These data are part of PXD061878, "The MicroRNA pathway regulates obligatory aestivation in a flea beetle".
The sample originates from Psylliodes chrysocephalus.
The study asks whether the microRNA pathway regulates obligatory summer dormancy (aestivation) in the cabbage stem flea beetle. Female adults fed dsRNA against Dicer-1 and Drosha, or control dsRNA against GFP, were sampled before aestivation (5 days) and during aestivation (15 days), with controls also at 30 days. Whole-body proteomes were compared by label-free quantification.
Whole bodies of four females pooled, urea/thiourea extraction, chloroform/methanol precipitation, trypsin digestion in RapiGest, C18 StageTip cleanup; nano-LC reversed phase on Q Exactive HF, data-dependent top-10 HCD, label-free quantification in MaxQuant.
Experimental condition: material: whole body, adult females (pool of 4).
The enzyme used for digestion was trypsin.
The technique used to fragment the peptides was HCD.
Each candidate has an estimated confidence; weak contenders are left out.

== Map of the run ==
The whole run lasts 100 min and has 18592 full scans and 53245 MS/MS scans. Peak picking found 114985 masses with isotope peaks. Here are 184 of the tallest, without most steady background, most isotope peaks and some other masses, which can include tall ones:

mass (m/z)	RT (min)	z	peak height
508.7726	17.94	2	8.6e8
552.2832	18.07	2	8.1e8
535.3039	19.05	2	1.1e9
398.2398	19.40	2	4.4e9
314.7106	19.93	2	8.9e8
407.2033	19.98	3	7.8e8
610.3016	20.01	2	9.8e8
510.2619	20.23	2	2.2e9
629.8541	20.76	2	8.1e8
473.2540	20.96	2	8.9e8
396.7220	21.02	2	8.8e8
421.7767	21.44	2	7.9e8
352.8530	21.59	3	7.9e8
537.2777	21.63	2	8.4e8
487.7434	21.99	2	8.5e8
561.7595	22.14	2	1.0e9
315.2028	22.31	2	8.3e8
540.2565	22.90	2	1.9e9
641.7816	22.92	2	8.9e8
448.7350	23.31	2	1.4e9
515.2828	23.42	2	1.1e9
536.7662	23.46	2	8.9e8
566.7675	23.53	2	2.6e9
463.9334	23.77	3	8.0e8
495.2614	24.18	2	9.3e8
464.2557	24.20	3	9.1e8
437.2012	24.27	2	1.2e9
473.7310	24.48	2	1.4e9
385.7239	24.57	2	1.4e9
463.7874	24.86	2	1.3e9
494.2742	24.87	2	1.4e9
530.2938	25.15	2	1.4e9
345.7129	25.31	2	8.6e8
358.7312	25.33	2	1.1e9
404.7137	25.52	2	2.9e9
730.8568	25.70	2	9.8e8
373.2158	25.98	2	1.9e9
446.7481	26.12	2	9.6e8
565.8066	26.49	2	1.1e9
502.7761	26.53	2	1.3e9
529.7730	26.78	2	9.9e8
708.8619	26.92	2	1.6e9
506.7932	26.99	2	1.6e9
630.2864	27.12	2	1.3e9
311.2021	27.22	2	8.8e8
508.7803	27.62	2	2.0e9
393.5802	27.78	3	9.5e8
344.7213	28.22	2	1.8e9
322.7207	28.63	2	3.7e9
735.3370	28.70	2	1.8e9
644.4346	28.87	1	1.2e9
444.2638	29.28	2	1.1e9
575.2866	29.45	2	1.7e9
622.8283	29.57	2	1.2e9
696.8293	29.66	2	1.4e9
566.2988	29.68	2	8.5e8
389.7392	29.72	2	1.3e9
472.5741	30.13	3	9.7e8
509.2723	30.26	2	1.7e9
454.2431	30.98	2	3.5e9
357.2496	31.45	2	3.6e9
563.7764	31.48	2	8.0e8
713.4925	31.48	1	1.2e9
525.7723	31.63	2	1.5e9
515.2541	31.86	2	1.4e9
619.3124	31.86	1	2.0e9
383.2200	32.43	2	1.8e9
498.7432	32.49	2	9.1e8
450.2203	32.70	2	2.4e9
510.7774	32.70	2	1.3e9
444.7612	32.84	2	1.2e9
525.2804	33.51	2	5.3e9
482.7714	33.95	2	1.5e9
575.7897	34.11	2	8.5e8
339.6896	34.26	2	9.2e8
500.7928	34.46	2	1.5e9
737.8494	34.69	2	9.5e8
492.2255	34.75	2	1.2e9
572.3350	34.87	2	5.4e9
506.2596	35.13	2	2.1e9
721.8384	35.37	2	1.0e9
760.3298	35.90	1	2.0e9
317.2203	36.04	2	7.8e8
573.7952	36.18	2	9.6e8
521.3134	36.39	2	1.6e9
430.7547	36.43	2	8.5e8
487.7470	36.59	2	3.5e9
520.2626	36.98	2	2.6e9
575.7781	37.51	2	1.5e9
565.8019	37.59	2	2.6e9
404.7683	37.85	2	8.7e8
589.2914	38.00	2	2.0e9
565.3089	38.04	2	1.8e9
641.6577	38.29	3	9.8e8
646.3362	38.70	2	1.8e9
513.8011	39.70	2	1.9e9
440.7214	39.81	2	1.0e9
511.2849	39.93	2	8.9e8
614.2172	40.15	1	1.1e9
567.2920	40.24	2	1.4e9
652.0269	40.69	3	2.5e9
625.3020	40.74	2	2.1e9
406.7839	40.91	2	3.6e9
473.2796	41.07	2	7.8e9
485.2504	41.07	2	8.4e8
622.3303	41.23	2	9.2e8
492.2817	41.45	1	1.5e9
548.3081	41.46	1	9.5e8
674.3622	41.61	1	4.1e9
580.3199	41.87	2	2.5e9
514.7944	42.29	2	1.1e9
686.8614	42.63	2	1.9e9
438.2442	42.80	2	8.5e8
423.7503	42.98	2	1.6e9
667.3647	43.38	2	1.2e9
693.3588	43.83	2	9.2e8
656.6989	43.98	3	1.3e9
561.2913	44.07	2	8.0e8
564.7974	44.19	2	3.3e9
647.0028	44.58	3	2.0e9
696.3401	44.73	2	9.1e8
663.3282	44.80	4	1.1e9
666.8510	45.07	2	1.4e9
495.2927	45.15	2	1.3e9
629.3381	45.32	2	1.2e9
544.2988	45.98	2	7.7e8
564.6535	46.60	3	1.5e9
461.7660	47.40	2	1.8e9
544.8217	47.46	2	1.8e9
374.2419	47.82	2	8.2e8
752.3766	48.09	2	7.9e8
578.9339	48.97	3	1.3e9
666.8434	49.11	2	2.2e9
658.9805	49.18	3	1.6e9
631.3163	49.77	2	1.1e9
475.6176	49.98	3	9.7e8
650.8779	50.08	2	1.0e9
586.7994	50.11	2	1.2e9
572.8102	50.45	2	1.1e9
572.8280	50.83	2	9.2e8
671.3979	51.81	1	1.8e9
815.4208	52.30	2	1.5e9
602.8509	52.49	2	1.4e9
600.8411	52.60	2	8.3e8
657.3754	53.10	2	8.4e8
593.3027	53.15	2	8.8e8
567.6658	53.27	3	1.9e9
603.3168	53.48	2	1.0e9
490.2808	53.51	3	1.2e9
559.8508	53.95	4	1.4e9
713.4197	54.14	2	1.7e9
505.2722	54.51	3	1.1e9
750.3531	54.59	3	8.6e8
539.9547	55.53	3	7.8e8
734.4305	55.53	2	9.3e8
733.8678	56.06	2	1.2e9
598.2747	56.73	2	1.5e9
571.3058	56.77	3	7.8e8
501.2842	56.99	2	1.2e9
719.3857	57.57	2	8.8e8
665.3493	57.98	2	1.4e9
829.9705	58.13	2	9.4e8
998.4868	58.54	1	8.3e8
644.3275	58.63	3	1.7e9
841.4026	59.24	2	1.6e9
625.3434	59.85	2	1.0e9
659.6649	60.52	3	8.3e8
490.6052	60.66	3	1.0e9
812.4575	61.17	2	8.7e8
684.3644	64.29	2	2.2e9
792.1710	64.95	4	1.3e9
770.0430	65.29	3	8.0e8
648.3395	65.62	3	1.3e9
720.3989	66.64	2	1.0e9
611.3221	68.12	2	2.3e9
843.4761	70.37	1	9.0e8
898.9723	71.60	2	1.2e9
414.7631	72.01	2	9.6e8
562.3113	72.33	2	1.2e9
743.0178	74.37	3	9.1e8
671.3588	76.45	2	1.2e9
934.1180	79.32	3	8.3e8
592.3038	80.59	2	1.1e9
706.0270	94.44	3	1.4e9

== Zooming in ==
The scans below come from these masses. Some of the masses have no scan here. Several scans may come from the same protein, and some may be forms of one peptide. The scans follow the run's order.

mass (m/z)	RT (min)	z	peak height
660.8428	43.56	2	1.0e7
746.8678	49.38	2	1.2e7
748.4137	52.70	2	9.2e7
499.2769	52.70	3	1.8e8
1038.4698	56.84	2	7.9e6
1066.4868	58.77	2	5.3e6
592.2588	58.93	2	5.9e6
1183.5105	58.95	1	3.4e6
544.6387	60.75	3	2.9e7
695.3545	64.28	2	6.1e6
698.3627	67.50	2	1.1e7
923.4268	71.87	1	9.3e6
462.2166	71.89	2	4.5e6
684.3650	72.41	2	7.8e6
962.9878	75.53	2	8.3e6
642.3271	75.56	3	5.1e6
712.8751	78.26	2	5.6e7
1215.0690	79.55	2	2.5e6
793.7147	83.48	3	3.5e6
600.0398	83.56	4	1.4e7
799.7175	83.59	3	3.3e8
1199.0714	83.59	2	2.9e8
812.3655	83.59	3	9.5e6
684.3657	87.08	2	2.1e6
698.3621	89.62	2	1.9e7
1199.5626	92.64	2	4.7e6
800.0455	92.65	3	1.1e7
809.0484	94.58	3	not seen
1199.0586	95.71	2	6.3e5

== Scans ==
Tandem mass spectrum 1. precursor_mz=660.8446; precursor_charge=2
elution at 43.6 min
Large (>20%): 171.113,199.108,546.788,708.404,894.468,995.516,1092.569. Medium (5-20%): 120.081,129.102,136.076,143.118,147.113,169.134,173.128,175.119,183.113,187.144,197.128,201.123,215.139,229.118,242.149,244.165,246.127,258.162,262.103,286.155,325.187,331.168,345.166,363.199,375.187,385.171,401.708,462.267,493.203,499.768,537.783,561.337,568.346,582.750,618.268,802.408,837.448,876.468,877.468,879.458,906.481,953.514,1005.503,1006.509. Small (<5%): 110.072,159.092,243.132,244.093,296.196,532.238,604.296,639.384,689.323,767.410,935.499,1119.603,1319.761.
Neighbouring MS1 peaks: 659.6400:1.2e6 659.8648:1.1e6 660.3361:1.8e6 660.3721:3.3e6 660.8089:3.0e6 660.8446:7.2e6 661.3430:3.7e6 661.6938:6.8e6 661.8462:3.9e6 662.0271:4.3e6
Interpretation: LDPTGEFVVSTR (0.99)
Protein: arginine kinase (PSYICH_LOCUS4145, A0A9P0CNS8)
Labelled peaks:
imm F 120.081
PT-CO internal 171.113
y_1 175.119
PT internal 199.108
a_2 201.123
b_2 229.118
y_3 363.199
PTGE internal 385.171
y_4 462.267
PTGEF internal 532.238
y_10-H2O^2 537.783
y_10^2 546.788
y_5 561.337
y_11^2 604.296
y_6 708.404
y_7 837.448
y_8 894.468
y_9 995.516
y_10 1092.569

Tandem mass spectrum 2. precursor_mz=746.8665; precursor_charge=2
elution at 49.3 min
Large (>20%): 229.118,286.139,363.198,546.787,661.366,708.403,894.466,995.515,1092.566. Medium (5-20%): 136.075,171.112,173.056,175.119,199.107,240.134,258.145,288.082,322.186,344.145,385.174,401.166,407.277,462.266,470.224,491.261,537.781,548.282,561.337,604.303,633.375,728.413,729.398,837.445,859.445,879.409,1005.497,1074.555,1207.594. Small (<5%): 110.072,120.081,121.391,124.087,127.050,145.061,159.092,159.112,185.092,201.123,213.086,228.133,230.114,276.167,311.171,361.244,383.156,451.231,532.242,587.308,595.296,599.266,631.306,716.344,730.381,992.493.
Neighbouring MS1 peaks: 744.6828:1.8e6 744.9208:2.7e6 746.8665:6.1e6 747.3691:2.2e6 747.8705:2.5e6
Compared with scan 1, this peptide measures about 172.04 Da heavier. Recurring here: scan 1's y_5, y_6, y_7, y_8, y_9, y_10, y_10^2 and y_11^2. Moved by the same mass: that scan's b_2 to 401.166 (b_4 here).
Interpretation: GDLDPTGEFVVSTR (0.99)
Protein: arginine kinase (PSYICH_LOCUS4145, A0A9P0CNS8)
Labelled peaks:
imm F 120.081
a_2 145.061
PT-CO internal 171.112
b_2 173.056
y_1 175.119
DP-CO internal 185.092
PT internal 199.107
DL-CO internal 201.123
DP internal 213.086
DL internal 229.118
a_3 258.145
y_2 276.167
b_3 286.139
DLD internal 344.145
y_3 363.198
b_4-H2O 383.156
PTGE internal 385.174
b_4 401.166
y_4 462.266
PTGEF internal 532.242
y_10-H2O^2 537.781
y_10^2 546.787
y_5 561.337
y_11-H2O^2 595.296
b_6 599.266
y_11^2 604.303
PTGEFV internal 631.306
y_6 708.403
y_7 837.445
y_8 894.466
y_9 995.515
y_10-H2O 1074.555
y_10 1092.566
y_11 1207.594

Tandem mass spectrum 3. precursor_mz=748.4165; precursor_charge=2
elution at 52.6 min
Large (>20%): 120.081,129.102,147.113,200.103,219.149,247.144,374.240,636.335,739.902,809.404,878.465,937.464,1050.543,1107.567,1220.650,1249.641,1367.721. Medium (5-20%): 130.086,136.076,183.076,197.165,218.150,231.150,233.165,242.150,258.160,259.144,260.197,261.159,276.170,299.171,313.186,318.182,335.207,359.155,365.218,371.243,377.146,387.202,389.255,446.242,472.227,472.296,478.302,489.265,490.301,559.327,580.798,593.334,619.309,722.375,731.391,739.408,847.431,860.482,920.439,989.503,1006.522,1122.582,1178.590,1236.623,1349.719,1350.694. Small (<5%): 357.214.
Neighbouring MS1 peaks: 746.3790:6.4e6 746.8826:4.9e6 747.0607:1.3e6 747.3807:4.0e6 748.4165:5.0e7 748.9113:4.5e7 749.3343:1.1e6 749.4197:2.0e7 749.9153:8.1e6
Interpretation: KFLTQEIFDNLK (0.90)
Protein: arginine kinase (PSYICH_LOCUS4145, A0A9P0CNS8)
Labelled peaks:
imm F 120.081
y_1-H2O 129.102
y_1-NH3 130.086
y_1 147.113
FL-CO internal 233.165
b_2-H2O 258.160
b_2-NH3 259.144
y_2 260.197
FL internal 261.159
b_2 276.170
y_3-NH3 357.214
TQE internal 359.155
b_3-H2O 371.243
y_3 374.240
FDN internal 377.146
b_3 389.255
b_4-H2O 472.296
y_4 489.265
b_4 490.301
y_5-NH3 619.309
y_5 636.335
p-H2O^2 739.408
p-NH3^2 739.902
b_7 860.482
y_7 878.465
y_8-NH3 989.503
y_8 1006.522
y_9 1107.567
b_9 1122.582
y_10 1220.650
b_10 1236.623
b_11 1349.719
y_11-NH3 1350.694
y_11 1367.721
Probably mixed in: FVAQLQSEDIFAK, 2+, precursor 748.40. Ions: y_2 218.150, b_2 247.144, b_3 318.182, y_3 365.218, b_4 446.242, y_4 478.302, b_5 559.327, y_6 722.375, y_7 809.404, y_8 937.464, y_9 1050.543, y_11 1249.641

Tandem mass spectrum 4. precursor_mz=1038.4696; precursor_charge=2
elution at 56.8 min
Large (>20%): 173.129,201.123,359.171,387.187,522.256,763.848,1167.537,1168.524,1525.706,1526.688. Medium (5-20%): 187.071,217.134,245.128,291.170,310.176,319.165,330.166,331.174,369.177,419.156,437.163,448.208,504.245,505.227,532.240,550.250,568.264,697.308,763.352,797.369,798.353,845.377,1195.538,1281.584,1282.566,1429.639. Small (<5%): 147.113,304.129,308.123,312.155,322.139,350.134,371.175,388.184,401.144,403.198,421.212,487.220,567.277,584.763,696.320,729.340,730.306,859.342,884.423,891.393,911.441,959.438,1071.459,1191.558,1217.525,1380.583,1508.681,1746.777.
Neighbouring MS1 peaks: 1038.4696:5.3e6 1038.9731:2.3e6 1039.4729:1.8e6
Interpretation: SLEGYPFNPC(+57.02)LTEEQ(+0.98)YK (0.80); or something else (0.20)
Protein: arginine kinase (PSYICH_LOCUS4145, A0A9P0CNS8), if the peptide is right
Labelled peaks:
y_1 147.113
a_2 173.129
EG internal 187.071
b_2 201.123
PF-CO internal 217.134
PF internal 245.128
y_2 310.176
b_3-H2O 312.155
b_3 330.166
EGY internal 350.134
PFN internal 359.171
b_4-H2O 369.177
PC(+57.02)L internal 371.175
b_4 387.187
y_3-H2O 421.212
a_5 522.256
b_5-H2O 532.240
b_5 550.250
y_4 568.264
y_9^2 584.763
y_5 697.308
PFNPC(+57.02)L internal 729.340
PC(+57.02)LTEE internal 730.306
y_12^2 763.848
y_6 798.353
y_13^2 845.377
b_8-NH3 891.393
y_7 911.441
y_8 1071.459
y_9 1168.524
y_10 1282.566
y_11 1429.639
b_13 1508.681
y_12 1526.688
y_14 1746.777

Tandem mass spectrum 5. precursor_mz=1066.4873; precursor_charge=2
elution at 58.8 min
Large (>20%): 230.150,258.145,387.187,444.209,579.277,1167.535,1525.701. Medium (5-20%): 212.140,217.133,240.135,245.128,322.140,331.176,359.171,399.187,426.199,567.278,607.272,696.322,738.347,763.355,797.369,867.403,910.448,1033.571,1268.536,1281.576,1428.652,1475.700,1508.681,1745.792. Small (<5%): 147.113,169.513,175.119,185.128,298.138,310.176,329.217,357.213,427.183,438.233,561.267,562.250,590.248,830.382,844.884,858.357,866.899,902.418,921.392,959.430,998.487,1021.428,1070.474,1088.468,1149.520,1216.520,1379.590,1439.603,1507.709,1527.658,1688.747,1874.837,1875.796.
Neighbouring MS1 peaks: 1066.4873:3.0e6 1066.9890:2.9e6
Interpretation: (+57.02)-SLEGYPFNPC(+57.02)LTEEQYK (0.70); or something else (0.30)
Protein: arginine kinase (PSYICH_LOCUS4145, A0A9P0CNS8), if the peptide is right
Labelled peaks:
y_1 147.113
PF-CO internal 217.133
a_2 230.150
b_2-H2O 240.135
PF internal 245.128
b_2 258.145
y_2 310.176
PFN internal 359.171
b_3 387.187
b_4-H2O 426.199
y_3 438.233
b_4 444.209
y_4 567.278
a_5 579.277
b_5 607.272
y_5 696.322
y_12^2 763.355
y_6 797.369
y_13^2 844.884
y_7 910.448
y_8 1070.474
y_9-H2O 1149.520
y_9 1167.535
y_10 1281.576
y_11 1428.652
y_12-NH3 1508.681
y_12 1525.701
y_13 1688.747
y_14 1745.792
y_15 1874.837

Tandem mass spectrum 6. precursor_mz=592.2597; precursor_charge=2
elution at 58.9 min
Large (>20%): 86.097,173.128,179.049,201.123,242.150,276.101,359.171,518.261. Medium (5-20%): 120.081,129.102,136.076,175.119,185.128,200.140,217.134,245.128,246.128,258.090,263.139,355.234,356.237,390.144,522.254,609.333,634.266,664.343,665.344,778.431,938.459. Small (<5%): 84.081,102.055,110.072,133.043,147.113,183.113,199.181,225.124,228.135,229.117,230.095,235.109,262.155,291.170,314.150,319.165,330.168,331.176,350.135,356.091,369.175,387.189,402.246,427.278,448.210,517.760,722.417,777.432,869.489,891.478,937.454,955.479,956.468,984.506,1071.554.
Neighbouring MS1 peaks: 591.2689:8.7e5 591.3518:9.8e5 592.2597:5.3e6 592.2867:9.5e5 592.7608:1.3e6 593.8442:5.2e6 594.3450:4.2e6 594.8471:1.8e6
Interpretation: SLEGYPFNPC(+57.02) (0.99)
Protein: arginine kinase (PSYICH_LOCUS4145, A0A9P0CNS8)
Labelled peaks:
imm L/I 86.097
imm E 102.055
imm F 120.081
imm C(cam) 133.043
imm Y 136.076
a_2 173.128
y_1 179.049
b_2-H2O 183.113
b_2 201.123
PF-CO internal 217.134
PF internal 245.128
y_2-H2O 258.090
y_2 276.101
b_3 330.168
EGY internal 350.135
PFN internal 359.171
b_4-H2O 369.175
b_4 387.189
y_3 390.144
y_5 634.266

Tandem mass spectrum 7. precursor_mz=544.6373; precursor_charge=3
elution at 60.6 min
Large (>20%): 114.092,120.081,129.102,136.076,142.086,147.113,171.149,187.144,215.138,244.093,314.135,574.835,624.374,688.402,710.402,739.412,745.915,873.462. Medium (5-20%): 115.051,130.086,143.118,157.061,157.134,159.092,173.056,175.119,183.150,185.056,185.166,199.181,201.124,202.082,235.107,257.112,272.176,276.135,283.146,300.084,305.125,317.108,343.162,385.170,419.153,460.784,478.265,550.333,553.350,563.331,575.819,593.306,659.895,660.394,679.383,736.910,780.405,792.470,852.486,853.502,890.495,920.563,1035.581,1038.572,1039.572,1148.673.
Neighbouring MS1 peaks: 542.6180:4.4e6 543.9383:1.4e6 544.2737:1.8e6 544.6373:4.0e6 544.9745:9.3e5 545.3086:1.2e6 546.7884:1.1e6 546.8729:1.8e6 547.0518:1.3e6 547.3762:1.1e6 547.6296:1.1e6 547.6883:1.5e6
Interpretation: (+42.01)-VDGAVLDKLEAGFKK (0.99)
Protein: arginine kinase (PSYICH_LOCUS4145, A0A9P0CNS8)
Labelled peaks:
a_1 114.092
imm F 120.081
y_1-H2O 129.102
y_1-NH3 130.086
b_1 142.086
y_1 147.113
DG internal 173.056
DGA internal 244.093
b_2 257.112
AGF internal 276.135
b_3 314.135
DGAV internal 343.162
b_4 385.170
y_8^2 460.784
y_5 550.333
y_10^2 574.835
y_11^2 624.374
y_12^2 659.895
y_12^2 isotope 660.394
y_6 679.383
y_13^2 688.402
y_14-H2O^2 736.910
y_14^2 745.915
y_7 792.470
y_8 920.563
y_9 1035.581
y_10 1148.673

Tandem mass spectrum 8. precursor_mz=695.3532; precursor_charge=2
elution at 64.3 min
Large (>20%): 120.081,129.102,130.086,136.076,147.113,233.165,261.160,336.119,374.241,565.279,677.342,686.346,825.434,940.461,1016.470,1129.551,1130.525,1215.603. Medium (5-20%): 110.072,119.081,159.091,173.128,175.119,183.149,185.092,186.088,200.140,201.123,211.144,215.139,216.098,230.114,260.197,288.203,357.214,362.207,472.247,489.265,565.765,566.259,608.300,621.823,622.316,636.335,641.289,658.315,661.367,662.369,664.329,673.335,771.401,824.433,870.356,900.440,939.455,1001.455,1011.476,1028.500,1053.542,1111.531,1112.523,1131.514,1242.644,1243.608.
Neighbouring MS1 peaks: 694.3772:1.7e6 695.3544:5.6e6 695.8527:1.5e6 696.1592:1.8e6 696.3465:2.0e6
Compared with scan 3, the neutral mass is about 106.13 Da lighter. Shared peaks include scan 3's y_1, y_2, y_3, y_4 and y_5. Shifted by that mass: that scan's b_9 to 1016.470 (b_8 here), b_11 to 1243.608 (b_10 here).
Interpretation: FLTQEIFDNLK + a sodium ion in place of a proton (+21.982 Da) (site open) (0.90)
Protein: arginine kinase (PSYICH_LOCUS4145, A0A9P0CNS8)
Labelled peaks:
imm F 120.081
y_1-H2O 129.102
y_1-NH3 130.086
y_1 147.113
LT internal 215.139
TQ internal 230.114
a_2 233.165
y_2 260.197
b_2 261.160
y_3-NH3 357.214
b_3 362.207
y_3 374.241
y_4 489.265
y_9^2 565.279
y_10^2 621.823
y_5 636.335
b_5 641.289
p-H2O^2 686.346
y_7 900.440
y_8-NH3 1011.476
b_8 1016.470
y_8 1028.500
y_9-H2O 1111.531
y_9 1129.551
b_9 1130.525
a_10 1215.603
y_10 1242.644
b_10 1243.608

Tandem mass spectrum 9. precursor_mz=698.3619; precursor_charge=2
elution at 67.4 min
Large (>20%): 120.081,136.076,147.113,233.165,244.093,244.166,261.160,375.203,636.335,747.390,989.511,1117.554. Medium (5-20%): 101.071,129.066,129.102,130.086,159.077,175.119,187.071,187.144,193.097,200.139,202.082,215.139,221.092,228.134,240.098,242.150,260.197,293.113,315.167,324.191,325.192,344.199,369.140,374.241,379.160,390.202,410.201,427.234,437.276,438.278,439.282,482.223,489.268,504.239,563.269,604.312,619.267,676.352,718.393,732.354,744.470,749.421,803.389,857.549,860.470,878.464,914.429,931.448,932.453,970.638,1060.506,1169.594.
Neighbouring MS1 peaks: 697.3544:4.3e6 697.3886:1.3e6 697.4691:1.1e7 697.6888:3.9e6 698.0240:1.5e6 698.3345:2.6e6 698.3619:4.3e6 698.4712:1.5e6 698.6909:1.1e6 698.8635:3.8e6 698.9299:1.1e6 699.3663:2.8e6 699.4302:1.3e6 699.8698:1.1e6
Relative to scan 8, this peptide measures about 6.02 Da heavier. Shared peaks include that scan's b_2, y_1, y_2, y_3, y_4 and y_5.
Interpretation: FLT(+27.99)QEIFDNLK (0.85); or something else (0.15)
Protein: arginine kinase (PSYICH_LOCUS4145, A0A9P0CNS8)
Labelled peaks:
imm Q 101.071
imm F 120.081
y_1-H2O 129.102
y_1-NH3 130.086
y_1 147.113
a_2 233.165
y_2 260.197
b_2 261.160
y_3 374.241
b_3 390.202
y_4 489.268
y_5 636.335
y_6 749.421
y_7 878.464
y_9-H2O 1117.554

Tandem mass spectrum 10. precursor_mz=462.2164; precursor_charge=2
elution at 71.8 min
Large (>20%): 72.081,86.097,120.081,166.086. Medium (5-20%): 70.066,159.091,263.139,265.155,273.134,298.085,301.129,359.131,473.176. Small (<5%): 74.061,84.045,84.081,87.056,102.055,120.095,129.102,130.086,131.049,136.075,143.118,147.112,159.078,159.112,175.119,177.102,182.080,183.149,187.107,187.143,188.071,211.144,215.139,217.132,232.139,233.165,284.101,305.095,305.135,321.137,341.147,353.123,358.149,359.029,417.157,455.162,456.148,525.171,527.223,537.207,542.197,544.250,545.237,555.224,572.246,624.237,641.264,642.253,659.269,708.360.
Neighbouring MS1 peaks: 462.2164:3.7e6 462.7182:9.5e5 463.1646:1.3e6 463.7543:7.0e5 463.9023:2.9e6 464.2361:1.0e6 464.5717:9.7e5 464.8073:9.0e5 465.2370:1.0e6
Interpretation: NWGDVSVF (0.99)
Protein: arginine kinase (PSYICH_LOCUS4145, A0A9P0CNS8)
Labelled peaks:
imm V 72.081
a_1 87.056
imm F 120.081
imm W 159.091
VS-CO internal 159.112
y_1 166.086
VS internal 187.107
y_2 265.155
a_2 273.134
b_2-NH3 284.101
b_2 301.129
b_3 358.149
b_4-H2O 455.162
b_4-NH3 456.148
b_4 473.176
a_5 544.250
b_5-NH3 555.224
b_5 572.246
b_6-H2O 641.264
b_6-NH3 642.253
b_6 659.269

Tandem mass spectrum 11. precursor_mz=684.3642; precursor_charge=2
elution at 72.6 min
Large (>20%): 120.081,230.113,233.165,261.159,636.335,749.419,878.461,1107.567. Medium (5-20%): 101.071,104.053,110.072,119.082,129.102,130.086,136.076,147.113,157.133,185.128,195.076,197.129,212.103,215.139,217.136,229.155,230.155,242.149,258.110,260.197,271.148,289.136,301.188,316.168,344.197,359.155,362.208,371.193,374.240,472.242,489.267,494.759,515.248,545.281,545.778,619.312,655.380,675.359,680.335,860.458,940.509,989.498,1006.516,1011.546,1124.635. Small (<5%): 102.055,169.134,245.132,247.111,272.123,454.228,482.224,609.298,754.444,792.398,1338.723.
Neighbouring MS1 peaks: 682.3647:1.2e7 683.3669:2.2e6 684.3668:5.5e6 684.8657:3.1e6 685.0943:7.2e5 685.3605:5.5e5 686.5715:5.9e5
Compared with scan 8, this peptide measures about 21.98 Da lighter. Shared peaks include that scan's b_2, b_3, y_1, y_2, y_3, y_4 and y_5. Shifted by that mass: scan 8's b_5 to 619.312, y_7 to 878.461, y_8 to 1006.516, y_9 to 1107.567.
Interpretation: FLTQEIFDNLK (0.99)
Protein: arginine kinase (PSYICH_LOCUS4145, A0A9P0CNS8)
Labelled peaks:
imm Q 101.071
imm E 102.055
imm F 120.081
y_1-H2O 129.102
y_1-NH3 130.086
y_1 147.113
LT-H2O internal 197.129
TQ-H2O internal 212.103
LT internal 215.139
TQ internal 230.113
a_2 233.165
QE internal 258.110
y_2 260.197
b_2 261.159
b_3-H2O 344.197
TQE internal 359.155
b_3 362.208
QEI internal 371.193
y_3 374.240
y_4-NH3 472.242
y_4 489.267
y_8-H2O^2 494.759
y_9-H2O^2 545.281
y_9-NH3^2 545.778
b_5 619.312
y_5 636.335
p-H2O^2 675.359
y_6 749.419
y_7-H2O 860.458
y_7 878.461
y_8-NH3 989.498
y_8 1006.516
y_9 1107.567

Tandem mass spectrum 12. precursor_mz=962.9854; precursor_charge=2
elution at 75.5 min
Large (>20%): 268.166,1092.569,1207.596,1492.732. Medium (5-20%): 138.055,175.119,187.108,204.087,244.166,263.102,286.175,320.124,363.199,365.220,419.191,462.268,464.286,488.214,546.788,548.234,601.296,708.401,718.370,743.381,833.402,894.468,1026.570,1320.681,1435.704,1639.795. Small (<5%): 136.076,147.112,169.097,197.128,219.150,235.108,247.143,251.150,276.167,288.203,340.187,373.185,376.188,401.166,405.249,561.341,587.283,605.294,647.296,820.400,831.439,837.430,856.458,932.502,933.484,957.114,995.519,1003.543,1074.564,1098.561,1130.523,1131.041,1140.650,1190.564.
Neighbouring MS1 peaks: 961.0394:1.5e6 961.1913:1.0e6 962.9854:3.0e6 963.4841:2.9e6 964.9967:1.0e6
Relative to scan 2, the neutral mass is about 432.24 Da heavier. The peaks in common include scan 2's y_4, y_5, y_6, y_8, y_9, y_10, y_10^2 and y_11. Moved by the same mass: scan 2's b_2 to 605.294 (b_6 here), b_4 to 833.402 (b_8 here).
Interpretation: VSVFGDLDPTGEFVVSTR (0.99)
Protein: arginine kinase (PSYICH_LOCUS4145, A0A9P0CNS8)
Labelled peaks:
b_2-H2O 169.097
y_1 175.119
b_2 187.108
VF-CO internal 219.150
VF internal 247.143
b_3-H2O 268.166
y_2 276.167
b_3 286.175
FGD internal 320.124
y_3 363.199
EFV internal 376.188
GDLD internal 401.166
VFGD internal 419.191
y_4 462.268
y_10^2 546.788
y_5 561.341
b_6-H2O 587.283
b_6 605.294
y_6 708.401
y_15^2 820.400
b_8 833.402
y_8 894.468
y_9 995.519
y_10-H2O 1074.564
y_10 1092.569
y_11-NH3 1190.564
y_11 1207.596
y_12 1320.681
y_13 1435.704
y_14 1492.732
y_15 1639.795

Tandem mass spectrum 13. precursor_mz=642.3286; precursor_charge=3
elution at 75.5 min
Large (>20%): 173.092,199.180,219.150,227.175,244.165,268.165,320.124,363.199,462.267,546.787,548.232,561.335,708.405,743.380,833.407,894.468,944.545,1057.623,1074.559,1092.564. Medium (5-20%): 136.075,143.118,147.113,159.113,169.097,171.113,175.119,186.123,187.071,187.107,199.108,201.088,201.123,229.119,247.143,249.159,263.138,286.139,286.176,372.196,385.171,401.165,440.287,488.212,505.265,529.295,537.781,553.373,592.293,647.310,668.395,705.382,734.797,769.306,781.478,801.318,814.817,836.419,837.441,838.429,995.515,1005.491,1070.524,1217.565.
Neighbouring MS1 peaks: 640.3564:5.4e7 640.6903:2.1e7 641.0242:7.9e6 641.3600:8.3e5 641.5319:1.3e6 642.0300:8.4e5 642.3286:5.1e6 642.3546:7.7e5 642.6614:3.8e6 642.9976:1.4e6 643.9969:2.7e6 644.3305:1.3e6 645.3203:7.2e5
The same neutral mass as scan 12, at another charge and at about the same time. The peaks in common include that scan's y_3, y_4, y_5, y_6, y_8, y_9, y_10 and y_10^2.
Interpretation: VSVFGDLDPTGEFVVSTR (0.99)
Protein: arginine kinase (PSYICH_LOCUS4145, A0A9P0CNS8)
Labelled peaks:
a_2 159.113
b_2-H2O 169.097
PT-CO internal 171.113
y_1 175.119
GE internal 187.071
b_2 187.107
PT internal 199.108
DL-CO internal 201.123
VF-CO internal 219.150
DL internal 229.119
VF internal 247.143
b_3-H2O 268.165
GDL internal 286.139
b_3 286.176
FGD internal 320.124
y_3 363.199
PTGE internal 385.171
GDLD internal 401.165
y_4 462.267
y_10-H2O^2 537.781
y_10^2 546.787
y_5 561.335
y_6 708.405
b_8 833.407
y_7 837.441
y_8 894.468
y_9 995.515
b_11-H2O 1070.524
y_10-H2O 1074.559
y_10 1092.564
b_12 1217.565

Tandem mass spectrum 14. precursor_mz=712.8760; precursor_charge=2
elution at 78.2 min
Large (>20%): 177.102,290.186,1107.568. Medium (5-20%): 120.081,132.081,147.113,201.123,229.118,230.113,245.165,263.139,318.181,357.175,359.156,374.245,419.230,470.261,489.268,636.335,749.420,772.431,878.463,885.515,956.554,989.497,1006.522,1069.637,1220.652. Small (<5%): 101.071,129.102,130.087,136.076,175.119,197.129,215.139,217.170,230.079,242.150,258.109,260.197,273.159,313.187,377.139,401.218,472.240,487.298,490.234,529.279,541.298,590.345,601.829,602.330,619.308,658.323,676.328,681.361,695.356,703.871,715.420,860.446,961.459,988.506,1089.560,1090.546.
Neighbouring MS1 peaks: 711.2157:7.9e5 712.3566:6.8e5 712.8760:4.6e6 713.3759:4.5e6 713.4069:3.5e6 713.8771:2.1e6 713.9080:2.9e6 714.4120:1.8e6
Compared with scan 11, the neutral mass is about 57.02 Da heavier. Shared peaks include scan 11's y_1, y_2, y_4, y_5, y_6, y_7, y_8 and y_9. Shifted by that mass: that scan's b_2 to 318.181, b_3 to 419.230, b_5 to 676.328.
Interpretation: (+57.02)-FLTQEIFDNLK (0.80); or something else (0.20)
Protein: arginine kinase (PSYICH_LOCUS4145, A0A9P0CNS8), if the peptide is right
Labelled peaks:
imm Q 101.071
imm F 120.081
y_1-H2O 129.102
y_1-NH3 130.087
y_1 147.113
a_1 177.102
LT-H2O internal 197.129
LT internal 215.139
DN internal 230.079
TQ internal 230.113
QE internal 258.109
y_2 260.197
a_2 290.186
b_2 318.181
TQE internal 359.156
b_3-H2O 401.218
b_3 419.230
y_4-NH3 472.240
y_4 489.268
b_4-H2O 529.279
y_10-H2O^2 601.829
y_5-NH3 619.308
y_5 636.335
b_5-H2O 658.323
b_5 676.328
p-H2O^2 703.871
y_6 749.420
y_7-H2O 860.446
y_7 878.463
y_8-H2O 988.506
y_8-NH3 989.497
y_8 1006.522
y_9-H2O 1089.560
y_9-NH3 1090.546
y_9 1107.568
y_10 1220.652

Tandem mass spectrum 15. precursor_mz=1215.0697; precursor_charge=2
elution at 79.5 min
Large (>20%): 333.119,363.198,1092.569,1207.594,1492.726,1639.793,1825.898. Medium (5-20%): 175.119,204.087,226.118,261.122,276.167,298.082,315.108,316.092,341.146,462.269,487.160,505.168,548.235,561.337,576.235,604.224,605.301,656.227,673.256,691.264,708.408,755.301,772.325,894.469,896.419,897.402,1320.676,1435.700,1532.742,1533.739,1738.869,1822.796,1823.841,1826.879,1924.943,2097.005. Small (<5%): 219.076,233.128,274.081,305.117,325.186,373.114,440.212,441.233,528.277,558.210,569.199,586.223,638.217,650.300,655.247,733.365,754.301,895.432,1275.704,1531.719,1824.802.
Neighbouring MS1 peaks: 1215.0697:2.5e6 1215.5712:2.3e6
Relative to scan 13, the neutral mass is about 504.16 Da heavier. Recurring here: that scan's y_1, y_3, y_4, y_5, y_6, y_8 and y_10. Moved by the same mass: that scan's b_2 to 691.264 (b_6 here).
Interpretation: NW(+31.99)GDVSVFGDLDPTGEFVVSTR (0.90)
Protein: arginine kinase (PSYICH_LOCUS4145, A0A9P0CNS8)
Labelled peaks:
y_1 175.119
y_2 276.167
b_2-H2O 315.108
b_2-NH3 316.092
b_2 333.119
y_3 363.198
b_3-NH3 373.114
y_4 462.269
b_4-H2O 487.160
b_4 505.168
y_5 561.337
b_5-H2O 586.223
b_6-H2O 673.256
b_6 691.264
y_6 708.408
b_7-H2O 772.325
y_8 894.469
y_10 1092.569
y_11 1207.594
y_12 1320.676
y_13 1435.700
y_14 1492.726
y_15 1639.793
y_16 1738.869
y_17 1825.898
y_20 2097.005

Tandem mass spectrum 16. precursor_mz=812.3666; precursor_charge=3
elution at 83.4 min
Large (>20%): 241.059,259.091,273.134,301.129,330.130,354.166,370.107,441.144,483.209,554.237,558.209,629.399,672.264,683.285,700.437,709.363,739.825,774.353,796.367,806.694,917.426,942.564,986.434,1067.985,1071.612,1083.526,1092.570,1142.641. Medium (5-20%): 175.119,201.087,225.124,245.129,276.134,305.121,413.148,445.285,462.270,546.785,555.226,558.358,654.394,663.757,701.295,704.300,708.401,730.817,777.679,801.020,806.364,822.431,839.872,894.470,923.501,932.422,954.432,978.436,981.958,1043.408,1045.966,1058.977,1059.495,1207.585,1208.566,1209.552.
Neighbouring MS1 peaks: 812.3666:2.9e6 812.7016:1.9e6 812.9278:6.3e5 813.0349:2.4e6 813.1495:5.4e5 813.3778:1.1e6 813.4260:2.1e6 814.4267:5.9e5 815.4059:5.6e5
Interpretation: NWGDVSVFGDLDPTGEFVVSTR and a calcium ion in place of two protons (+37.947 Da), position not fixed by the fragments (0.40); or something else (0.60)
Protein: arginine kinase (PSYICH_LOCUS4145, A0A9P0CNS8), if the peptide is right
Labelled peaks:
y_1 175.119
a_2 273.134
b_2 301.129
y_4 462.270
y_10^2 546.785
b_5-H2O 554.237
b_5-NH3 555.226
y_6 708.401
y_21^3 774.353
p-H2O^3 806.364
p-NH3^3 806.694
y_8 894.470
y_17^2 932.422
y_18^2 981.958
y_20-H2O^2 1058.977
y_20^2 1067.985
y_10 1092.570
y_11 1207.585

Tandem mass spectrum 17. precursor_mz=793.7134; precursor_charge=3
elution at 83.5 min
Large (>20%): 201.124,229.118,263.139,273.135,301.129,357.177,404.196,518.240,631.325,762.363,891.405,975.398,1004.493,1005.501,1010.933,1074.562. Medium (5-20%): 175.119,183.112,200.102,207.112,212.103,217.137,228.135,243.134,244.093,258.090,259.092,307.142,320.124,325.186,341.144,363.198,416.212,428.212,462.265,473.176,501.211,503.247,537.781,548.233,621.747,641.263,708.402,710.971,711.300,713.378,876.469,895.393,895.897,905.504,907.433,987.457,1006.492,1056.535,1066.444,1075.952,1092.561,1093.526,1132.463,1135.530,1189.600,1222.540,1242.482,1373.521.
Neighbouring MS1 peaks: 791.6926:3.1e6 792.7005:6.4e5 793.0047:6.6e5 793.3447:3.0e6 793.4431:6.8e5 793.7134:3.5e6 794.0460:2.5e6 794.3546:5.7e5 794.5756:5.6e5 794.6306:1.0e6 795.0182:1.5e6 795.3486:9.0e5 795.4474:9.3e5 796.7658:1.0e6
Interpretation: NWGDVSVFGDLDPTGE(-18.01)FVVSTR (0.25); or NWGDVSVFGDLDPT(-18.01)GEFVVSTR (0.10); or something else (0.65)
The doubt is over which residue is modified.
Protein: arginine kinase (PSYICH_LOCUS4145, A0A9P0CNS8), if the peptide is right
Labelled peaks (best match):
y_1 175.119
a_2 273.135
b_2 301.129
FGD internal 320.124
y_3 363.198
y_4 462.265
b_4 473.176
y_10^2 537.781
b_6-H2O 641.263
y_6 708.402
y_8 876.469
y_10-H2O 1056.535
y_10 1074.562
y_11 1189.600

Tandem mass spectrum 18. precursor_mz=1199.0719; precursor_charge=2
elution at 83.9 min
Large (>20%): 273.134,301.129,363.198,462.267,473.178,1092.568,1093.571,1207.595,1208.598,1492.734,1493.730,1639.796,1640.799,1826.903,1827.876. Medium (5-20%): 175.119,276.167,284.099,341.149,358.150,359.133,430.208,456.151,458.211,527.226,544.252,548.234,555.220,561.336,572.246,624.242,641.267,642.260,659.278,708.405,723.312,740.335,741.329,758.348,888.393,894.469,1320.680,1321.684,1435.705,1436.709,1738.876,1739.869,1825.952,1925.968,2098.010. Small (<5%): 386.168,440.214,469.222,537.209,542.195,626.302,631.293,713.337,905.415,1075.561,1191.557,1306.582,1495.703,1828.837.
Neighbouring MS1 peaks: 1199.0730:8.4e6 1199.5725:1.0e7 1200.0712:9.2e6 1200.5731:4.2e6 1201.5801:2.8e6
Compared with scan 15, the neutral mass is about 32.00 Da lighter. The peaks in common include scan 15's y_8, y_10, y_11, y_12, y_13, y_14, y_15 and y_16. Moved by the same mass: that scan's b_2 to 301.129, b_4 to 473.178, b_6 to 659.278.
Interpretation: NWGDVSVFGDLDPTGEFVVSTR (0.99)
Protein: arginine kinase (PSYICH_LOCUS4145, A0A9P0CNS8)
Labelled peaks:
y_1 175.119
a_2 273.134
y_2 276.167
b_2 301.129
b_3 358.150
WGD internal 359.133
y_3 363.198
b_4-NH3 456.151
y_4 462.267
b_4 473.178
a_5 544.252
b_5-NH3 555.220
y_5 561.336
b_5 572.246
b_6-H2O 641.267
b_6 659.278
y_6 708.405
b_7-H2O 740.335
b_7 758.348
b_8-NH3 888.393
y_8 894.469
b_8 905.415
y_10 1092.568
y_10 isotope 1093.571
y_11 1207.595
y_11 isotope 1208.598
y_12 1320.680
y_12 isotope 1321.684
y_13 1435.705
y_13 isotope 1436.709
y_14 1492.734
y_15 1639.796
y_16 1738.876

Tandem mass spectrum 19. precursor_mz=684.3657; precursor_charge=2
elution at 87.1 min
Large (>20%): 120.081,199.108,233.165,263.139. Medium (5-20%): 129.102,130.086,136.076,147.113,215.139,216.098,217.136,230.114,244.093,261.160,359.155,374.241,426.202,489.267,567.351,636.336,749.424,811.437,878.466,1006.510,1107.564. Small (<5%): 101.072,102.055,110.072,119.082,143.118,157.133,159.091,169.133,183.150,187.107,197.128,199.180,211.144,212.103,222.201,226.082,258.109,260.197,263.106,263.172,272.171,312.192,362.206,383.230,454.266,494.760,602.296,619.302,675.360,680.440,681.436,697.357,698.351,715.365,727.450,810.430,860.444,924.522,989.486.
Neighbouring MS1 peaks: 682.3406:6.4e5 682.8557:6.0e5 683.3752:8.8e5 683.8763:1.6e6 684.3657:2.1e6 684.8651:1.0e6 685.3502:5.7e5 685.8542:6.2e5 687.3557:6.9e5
Same precursor as scan 11, but 15 min later. Shared peaks include that scan's y_2, y_3, y_4, y_5, y_6, y_7, y_8 and y_9.
Interpretation: FLTQEIFDNLK (0.99)
Protein: arginine kinase (PSYICH_LOCUS4145, A0A9P0CNS8)
Labelled peaks:
imm Q 101.072
imm E 102.055
imm F 120.081
y_1-H2O 129.102
y_1-NH3 130.086
y_1 147.113
LT-H2O internal 197.128
TQ-H2O internal 212.103
LT internal 215.139
TQ internal 230.114
a_2 233.165
QE internal 258.109
y_2 260.197
b_2 261.160
TQE internal 359.155
b_3 362.206
y_3 374.241
y_4 489.267
y_8-H2O^2 494.760
b_5 619.302
y_5 636.336
p-H2O^2 675.360
b_6-NH3 715.365
y_6 749.424
y_7-H2O 860.444
y_7 878.466
y_8-NH3 989.486
y_8 1006.510
y_9 1107.564

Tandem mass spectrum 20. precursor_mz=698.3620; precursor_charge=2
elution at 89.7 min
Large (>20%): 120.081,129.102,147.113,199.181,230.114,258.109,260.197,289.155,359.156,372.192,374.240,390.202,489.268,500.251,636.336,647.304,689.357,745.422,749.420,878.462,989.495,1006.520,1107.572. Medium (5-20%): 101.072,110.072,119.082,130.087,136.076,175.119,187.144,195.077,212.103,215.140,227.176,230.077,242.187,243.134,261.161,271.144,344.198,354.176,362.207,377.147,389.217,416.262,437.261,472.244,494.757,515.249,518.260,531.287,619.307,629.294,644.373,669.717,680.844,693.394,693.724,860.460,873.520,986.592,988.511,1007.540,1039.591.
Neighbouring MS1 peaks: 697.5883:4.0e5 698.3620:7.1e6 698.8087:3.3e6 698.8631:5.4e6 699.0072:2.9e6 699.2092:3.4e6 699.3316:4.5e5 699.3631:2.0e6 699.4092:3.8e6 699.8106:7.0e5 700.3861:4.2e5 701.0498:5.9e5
The same precursor as scan 9, but 22 min later. A modification may sit on another residue here, which would move the fragments between the two sites. The peaks in common include scan 9's b_3, y_1, y_2, y_3, y_4, y_5, y_6 and y_7.
Interpretation: (+27.99)-FLTQEIFDNLK (0.90)
Protein: arginine kinase (PSYICH_LOCUS4145, A0A9P0CNS8)
Labelled peaks:
imm Q 101.072
imm F 120.081
y_1-H2O 129.102
y_1-NH3 130.087
y_1 147.113
LT-CO internal 187.144
TQ-H2O internal 212.103
LT internal 215.140
DN internal 230.077
TQ internal 230.114
y_2-H2O 242.187
EI internal 243.134
QE internal 258.109
y_2 260.197
a_2 261.161
b_2-H2O 271.144
b_2 289.155
TQE internal 359.156
a_3 362.207
b_3-H2O 372.192
y_3 374.240
FDN internal 377.147
b_3 390.202
y_4-NH3 472.244
y_4 489.268
y_8-H2O^2 494.757
b_4-H2O 500.251
b_4 518.260
y_5-NH3 619.307
b_5-H2O 629.294
y_5 636.336
b_5 647.304
p-H2O^2 689.357
y_6 749.420
y_7-H2O 860.460
y_7 878.462
y_8-H2O 988.511
y_8-NH3 989.495
y_8 1006.520
y_9 1107.572

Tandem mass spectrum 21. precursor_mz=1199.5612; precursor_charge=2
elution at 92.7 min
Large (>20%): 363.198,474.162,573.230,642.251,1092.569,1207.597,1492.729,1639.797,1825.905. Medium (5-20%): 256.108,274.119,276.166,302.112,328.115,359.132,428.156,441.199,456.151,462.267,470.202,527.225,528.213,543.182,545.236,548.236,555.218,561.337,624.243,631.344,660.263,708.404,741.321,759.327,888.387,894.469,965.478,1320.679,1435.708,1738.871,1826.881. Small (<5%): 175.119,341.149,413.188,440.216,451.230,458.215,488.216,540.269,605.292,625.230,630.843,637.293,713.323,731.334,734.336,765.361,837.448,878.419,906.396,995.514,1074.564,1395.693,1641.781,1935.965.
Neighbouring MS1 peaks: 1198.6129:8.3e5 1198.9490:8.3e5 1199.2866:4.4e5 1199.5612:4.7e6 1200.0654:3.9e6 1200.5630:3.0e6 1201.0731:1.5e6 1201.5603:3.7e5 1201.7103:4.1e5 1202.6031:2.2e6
Compared with scan 18, the neutral mass is about 0.98 Da heavier. Recurring here: scan 18's y_8, y_10, y_11, y_12, y_13, y_14, y_15 and y_16. Shifted by that mass: that scan's b_2 to 302.112, b_3 to 359.132, b_4 to 474.162, b_5 to 573.230, b_6 to 660.263.
Interpretation: N(+0.98)WGDVSVFGDLDPTGEFVVSTR (0.99)
Protein: arginine kinase (PSYICH_LOCUS4145, A0A9P0CNS8)
Labelled peaks:
y_1 175.119
a_2 274.119
y_2 276.166
b_2 302.112
b_3 359.132
y_3 363.198
DLDP internal 441.199
b_4-H2O 456.151
y_4 462.267
b_4 474.162
a_5 545.236
b_5-H2O 555.218
y_5 561.337
b_5 573.230
b_6-H2O 642.251
b_6 660.263
y_6 708.404
a_7 731.334
b_7-H2O 741.321
b_7 759.327
y_7 837.448
b_8-H2O 888.387
y_8 894.469
b_8 906.396
y_9 995.514
y_10-H2O 1074.564
y_10 1092.569
y_11 1207.597
y_12 1320.679
y_13 1435.708
y_14 1492.729
y_15 1639.797
y_16 1738.871
y_17 1825.905

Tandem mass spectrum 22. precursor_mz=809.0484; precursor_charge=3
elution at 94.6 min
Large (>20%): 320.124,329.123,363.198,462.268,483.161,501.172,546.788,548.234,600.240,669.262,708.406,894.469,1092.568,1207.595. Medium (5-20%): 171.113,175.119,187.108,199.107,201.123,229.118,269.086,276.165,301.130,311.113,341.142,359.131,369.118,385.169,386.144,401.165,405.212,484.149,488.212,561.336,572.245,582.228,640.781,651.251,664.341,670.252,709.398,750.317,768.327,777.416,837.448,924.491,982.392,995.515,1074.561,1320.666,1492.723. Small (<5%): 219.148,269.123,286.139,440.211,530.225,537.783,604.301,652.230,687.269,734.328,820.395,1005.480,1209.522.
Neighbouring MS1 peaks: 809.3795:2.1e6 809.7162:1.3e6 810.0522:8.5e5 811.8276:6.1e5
Compared with scan 18, this peptide measures about 27.99 Da heavier. Shared peaks include that scan's y_4, y_5, y_6, y_8, y_10, y_11, y_12 and y_14. Moved by the same mass: that scan's b_2 to 329.123, b_3 to 386.144, b_4 to 501.172, b_5 to 600.240, b_6 to 687.269.
Interpretation: (+27.99)-NWGDVSVFGDLDPTGEFVVSTR (0.85); or something else (0.15)
Protein: arginine kinase (PSYICH_LOCUS4145, A0A9P0CNS8)
Labelled peaks:
PT-CO internal 171.113
y_1 175.119
VS internal 187.108
PT internal 199.107
DL-CO internal 201.123
DL internal 229.118
y_2 276.165
GDL internal 286.139
a_2 301.130
b_2-H2O 311.113
FGD internal 320.124
b_2 329.123
y_3 363.198
b_3-NH3 369.118
PTGE internal 385.169
b_3 386.144
GDLD internal 401.165
y_4 462.268
b_4-H2O 483.161
b_4-NH3 484.149
b_4 501.172
y_10-H2O^2 537.783
y_10^2 546.788
y_5 561.336
a_5 572.245
b_5-H2O 582.228
b_5 600.240
y_11^2 604.301
b_6-H2O 669.262
b_6-NH3 670.252
b_6 687.269
y_6 708.406
b_7-H2O 768.327
y_15^2 820.395
y_7 837.448
y_8 894.469
y_9 995.515
y_10-H2O 1074.561
y_10 1092.568
y_11 1207.595
y_12 1320.666
y_14 1492.723

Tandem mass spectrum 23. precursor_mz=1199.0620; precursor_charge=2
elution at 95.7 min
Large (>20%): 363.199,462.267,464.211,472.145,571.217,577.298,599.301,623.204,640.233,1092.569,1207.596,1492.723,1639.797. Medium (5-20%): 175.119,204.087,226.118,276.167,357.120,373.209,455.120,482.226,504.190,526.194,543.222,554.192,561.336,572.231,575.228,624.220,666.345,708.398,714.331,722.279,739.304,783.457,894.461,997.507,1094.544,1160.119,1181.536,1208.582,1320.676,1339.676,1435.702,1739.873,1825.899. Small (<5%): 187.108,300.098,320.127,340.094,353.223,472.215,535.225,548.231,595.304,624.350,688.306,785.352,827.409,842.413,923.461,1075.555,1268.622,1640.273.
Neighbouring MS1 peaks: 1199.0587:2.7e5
The same precursor as scan 18, but 12 min later. The peaks in common include scan 18's y_6, y_8, y_10, y_11, y_12, y_13, y_14 and y_15.
Interpretation: NWGDVSVFGDLDPTGEFVVSTR (0.90)
Protein: arginine kinase (PSYICH_LOCUS4145, A0A9P0CNS8)
Labelled peaks:
y_1 175.119
VS internal 187.108
y_2 276.167
FGD internal 320.127
y_3 363.199
y_4 462.267
y_5 561.336
y_6 708.398
y_8 894.461
y_10 1092.569
y_11 1207.596
y_12 1320.676
y_13 1435.702
y_14 1492.723
y_15 1639.797
y_17 1825.899

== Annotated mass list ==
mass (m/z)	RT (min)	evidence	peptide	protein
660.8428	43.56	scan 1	LDPTGEFVVSTR	arginine kinase (A0A9P0CNS8)
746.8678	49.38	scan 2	GDLDPTGEFVVSTR	arginine kinase (A0A9P0CNS8)
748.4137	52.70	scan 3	KFLTQEIFDNLK	arginine kinase (A0A9P0CNS8)
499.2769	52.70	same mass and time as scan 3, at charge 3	KFLTQEIFDNLK	arginine kinase (A0A9P0CNS8)
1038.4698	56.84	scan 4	SLEGYPFNPC(+57.02)LTEEQ(+0.98)YK (uncertain)	arginine kinase (A0A9P0CNS8), if the peptide is right
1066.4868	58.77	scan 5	(+57.02)-SLEGYPFNPC(+57.02)LTEEQYK (uncertain)	arginine kinase (A0A9P0CNS8), if the peptide is right
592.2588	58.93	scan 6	SLEGYPFNPC(+57.02)	arginine kinase (A0A9P0CNS8)
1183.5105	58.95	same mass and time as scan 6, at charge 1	SLEGYPFNPC(+57.02)	arginine kinase (A0A9P0CNS8)
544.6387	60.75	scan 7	(+42.01)-VDGAVLDKLEAGFKK	arginine kinase (A0A9P0CNS8)
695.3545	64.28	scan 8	FLTQEIFDNLK with a sodium ion in place of a proton (+21.982 Da); the site is not settled	arginine kinase (A0A9P0CNS8)
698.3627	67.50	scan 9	FLT(+27.99)QEIFDNLK	arginine kinase (A0A9P0CNS8)
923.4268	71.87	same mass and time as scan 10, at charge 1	NWGDVSVF	arginine kinase (A0A9P0CNS8)
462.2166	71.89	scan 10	NWGDVSVF	arginine kinase (A0A9P0CNS8)
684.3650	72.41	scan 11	FLTQEIFDNLK	arginine kinase (A0A9P0CNS8)
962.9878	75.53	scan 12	VSVFGDLDPTGEFVVSTR	arginine kinase (A0A9P0CNS8)
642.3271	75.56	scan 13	VSVFGDLDPTGEFVVSTR	arginine kinase (A0A9P0CNS8)
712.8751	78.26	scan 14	(+57.02)-FLTQEIFDNLK (uncertain)	arginine kinase (A0A9P0CNS8), if the peptide is right
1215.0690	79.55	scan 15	NW(+31.99)GDVSVFGDLDPTGEFVVSTR	arginine kinase (A0A9P0CNS8)
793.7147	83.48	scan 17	NWGDVSVFGDLDPTGE(-18.01)FVVSTR (only a guess)	arginine kinase (A0A9P0CNS8), if the peptide is right
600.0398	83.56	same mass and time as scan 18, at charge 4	NWGDVSVFGDLDPTGEFVVSTR	arginine kinase (A0A9P0CNS8)
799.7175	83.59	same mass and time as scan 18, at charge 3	NWGDVSVFGDLDPTGEFVVSTR	arginine kinase (A0A9P0CNS8)
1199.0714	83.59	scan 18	NWGDVSVFGDLDPTGEFVVSTR	arginine kinase (A0A9P0CNS8)
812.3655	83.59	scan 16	NWGDVSVFGDLDPTGEFVVSTR and a calcium ion in place of two protons (+37.947 Da), position not fixed by the fragments (only a guess)	arginine kinase (A0A9P0CNS8), if the peptide is right
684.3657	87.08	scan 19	FLTQEIFDNLK	arginine kinase (A0A9P0CNS8)
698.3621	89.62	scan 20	(+27.99)-FLTQEIFDNLK	arginine kinase (A0A9P0CNS8)
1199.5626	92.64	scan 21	N(+0.98)WGDVSVFGDLDPTGEFVVSTR	arginine kinase (A0A9P0CNS8)
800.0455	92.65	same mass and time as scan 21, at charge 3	N(+0.98)WGDVSVFGDLDPTGEFVVSTR	arginine kinase (A0A9P0CNS8)
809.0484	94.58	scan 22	(+27.99)-NWGDVSVFGDLDPTGEFVVSTR	arginine kinase (A0A9P0CNS8)
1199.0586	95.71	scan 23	NWGDVSVFGDLDPTGEFVVSTR	arginine kinase (A0A9P0CNS8)

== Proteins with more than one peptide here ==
- Scans 1, 2, 3, 6, 7, 8, 9, 10, 11, 12, 13, 15, 18, 19, 20, 21, 22 and 23: 9 peptides of arginine kinase (PSYICH_LOCUS4145, A0A9P0CNS8). These scans cover residues 2-16, 28-39, 103-124 and 130-139 of its 356 residues. Scans 4, 5, 14, 16 and 17 may belong here too.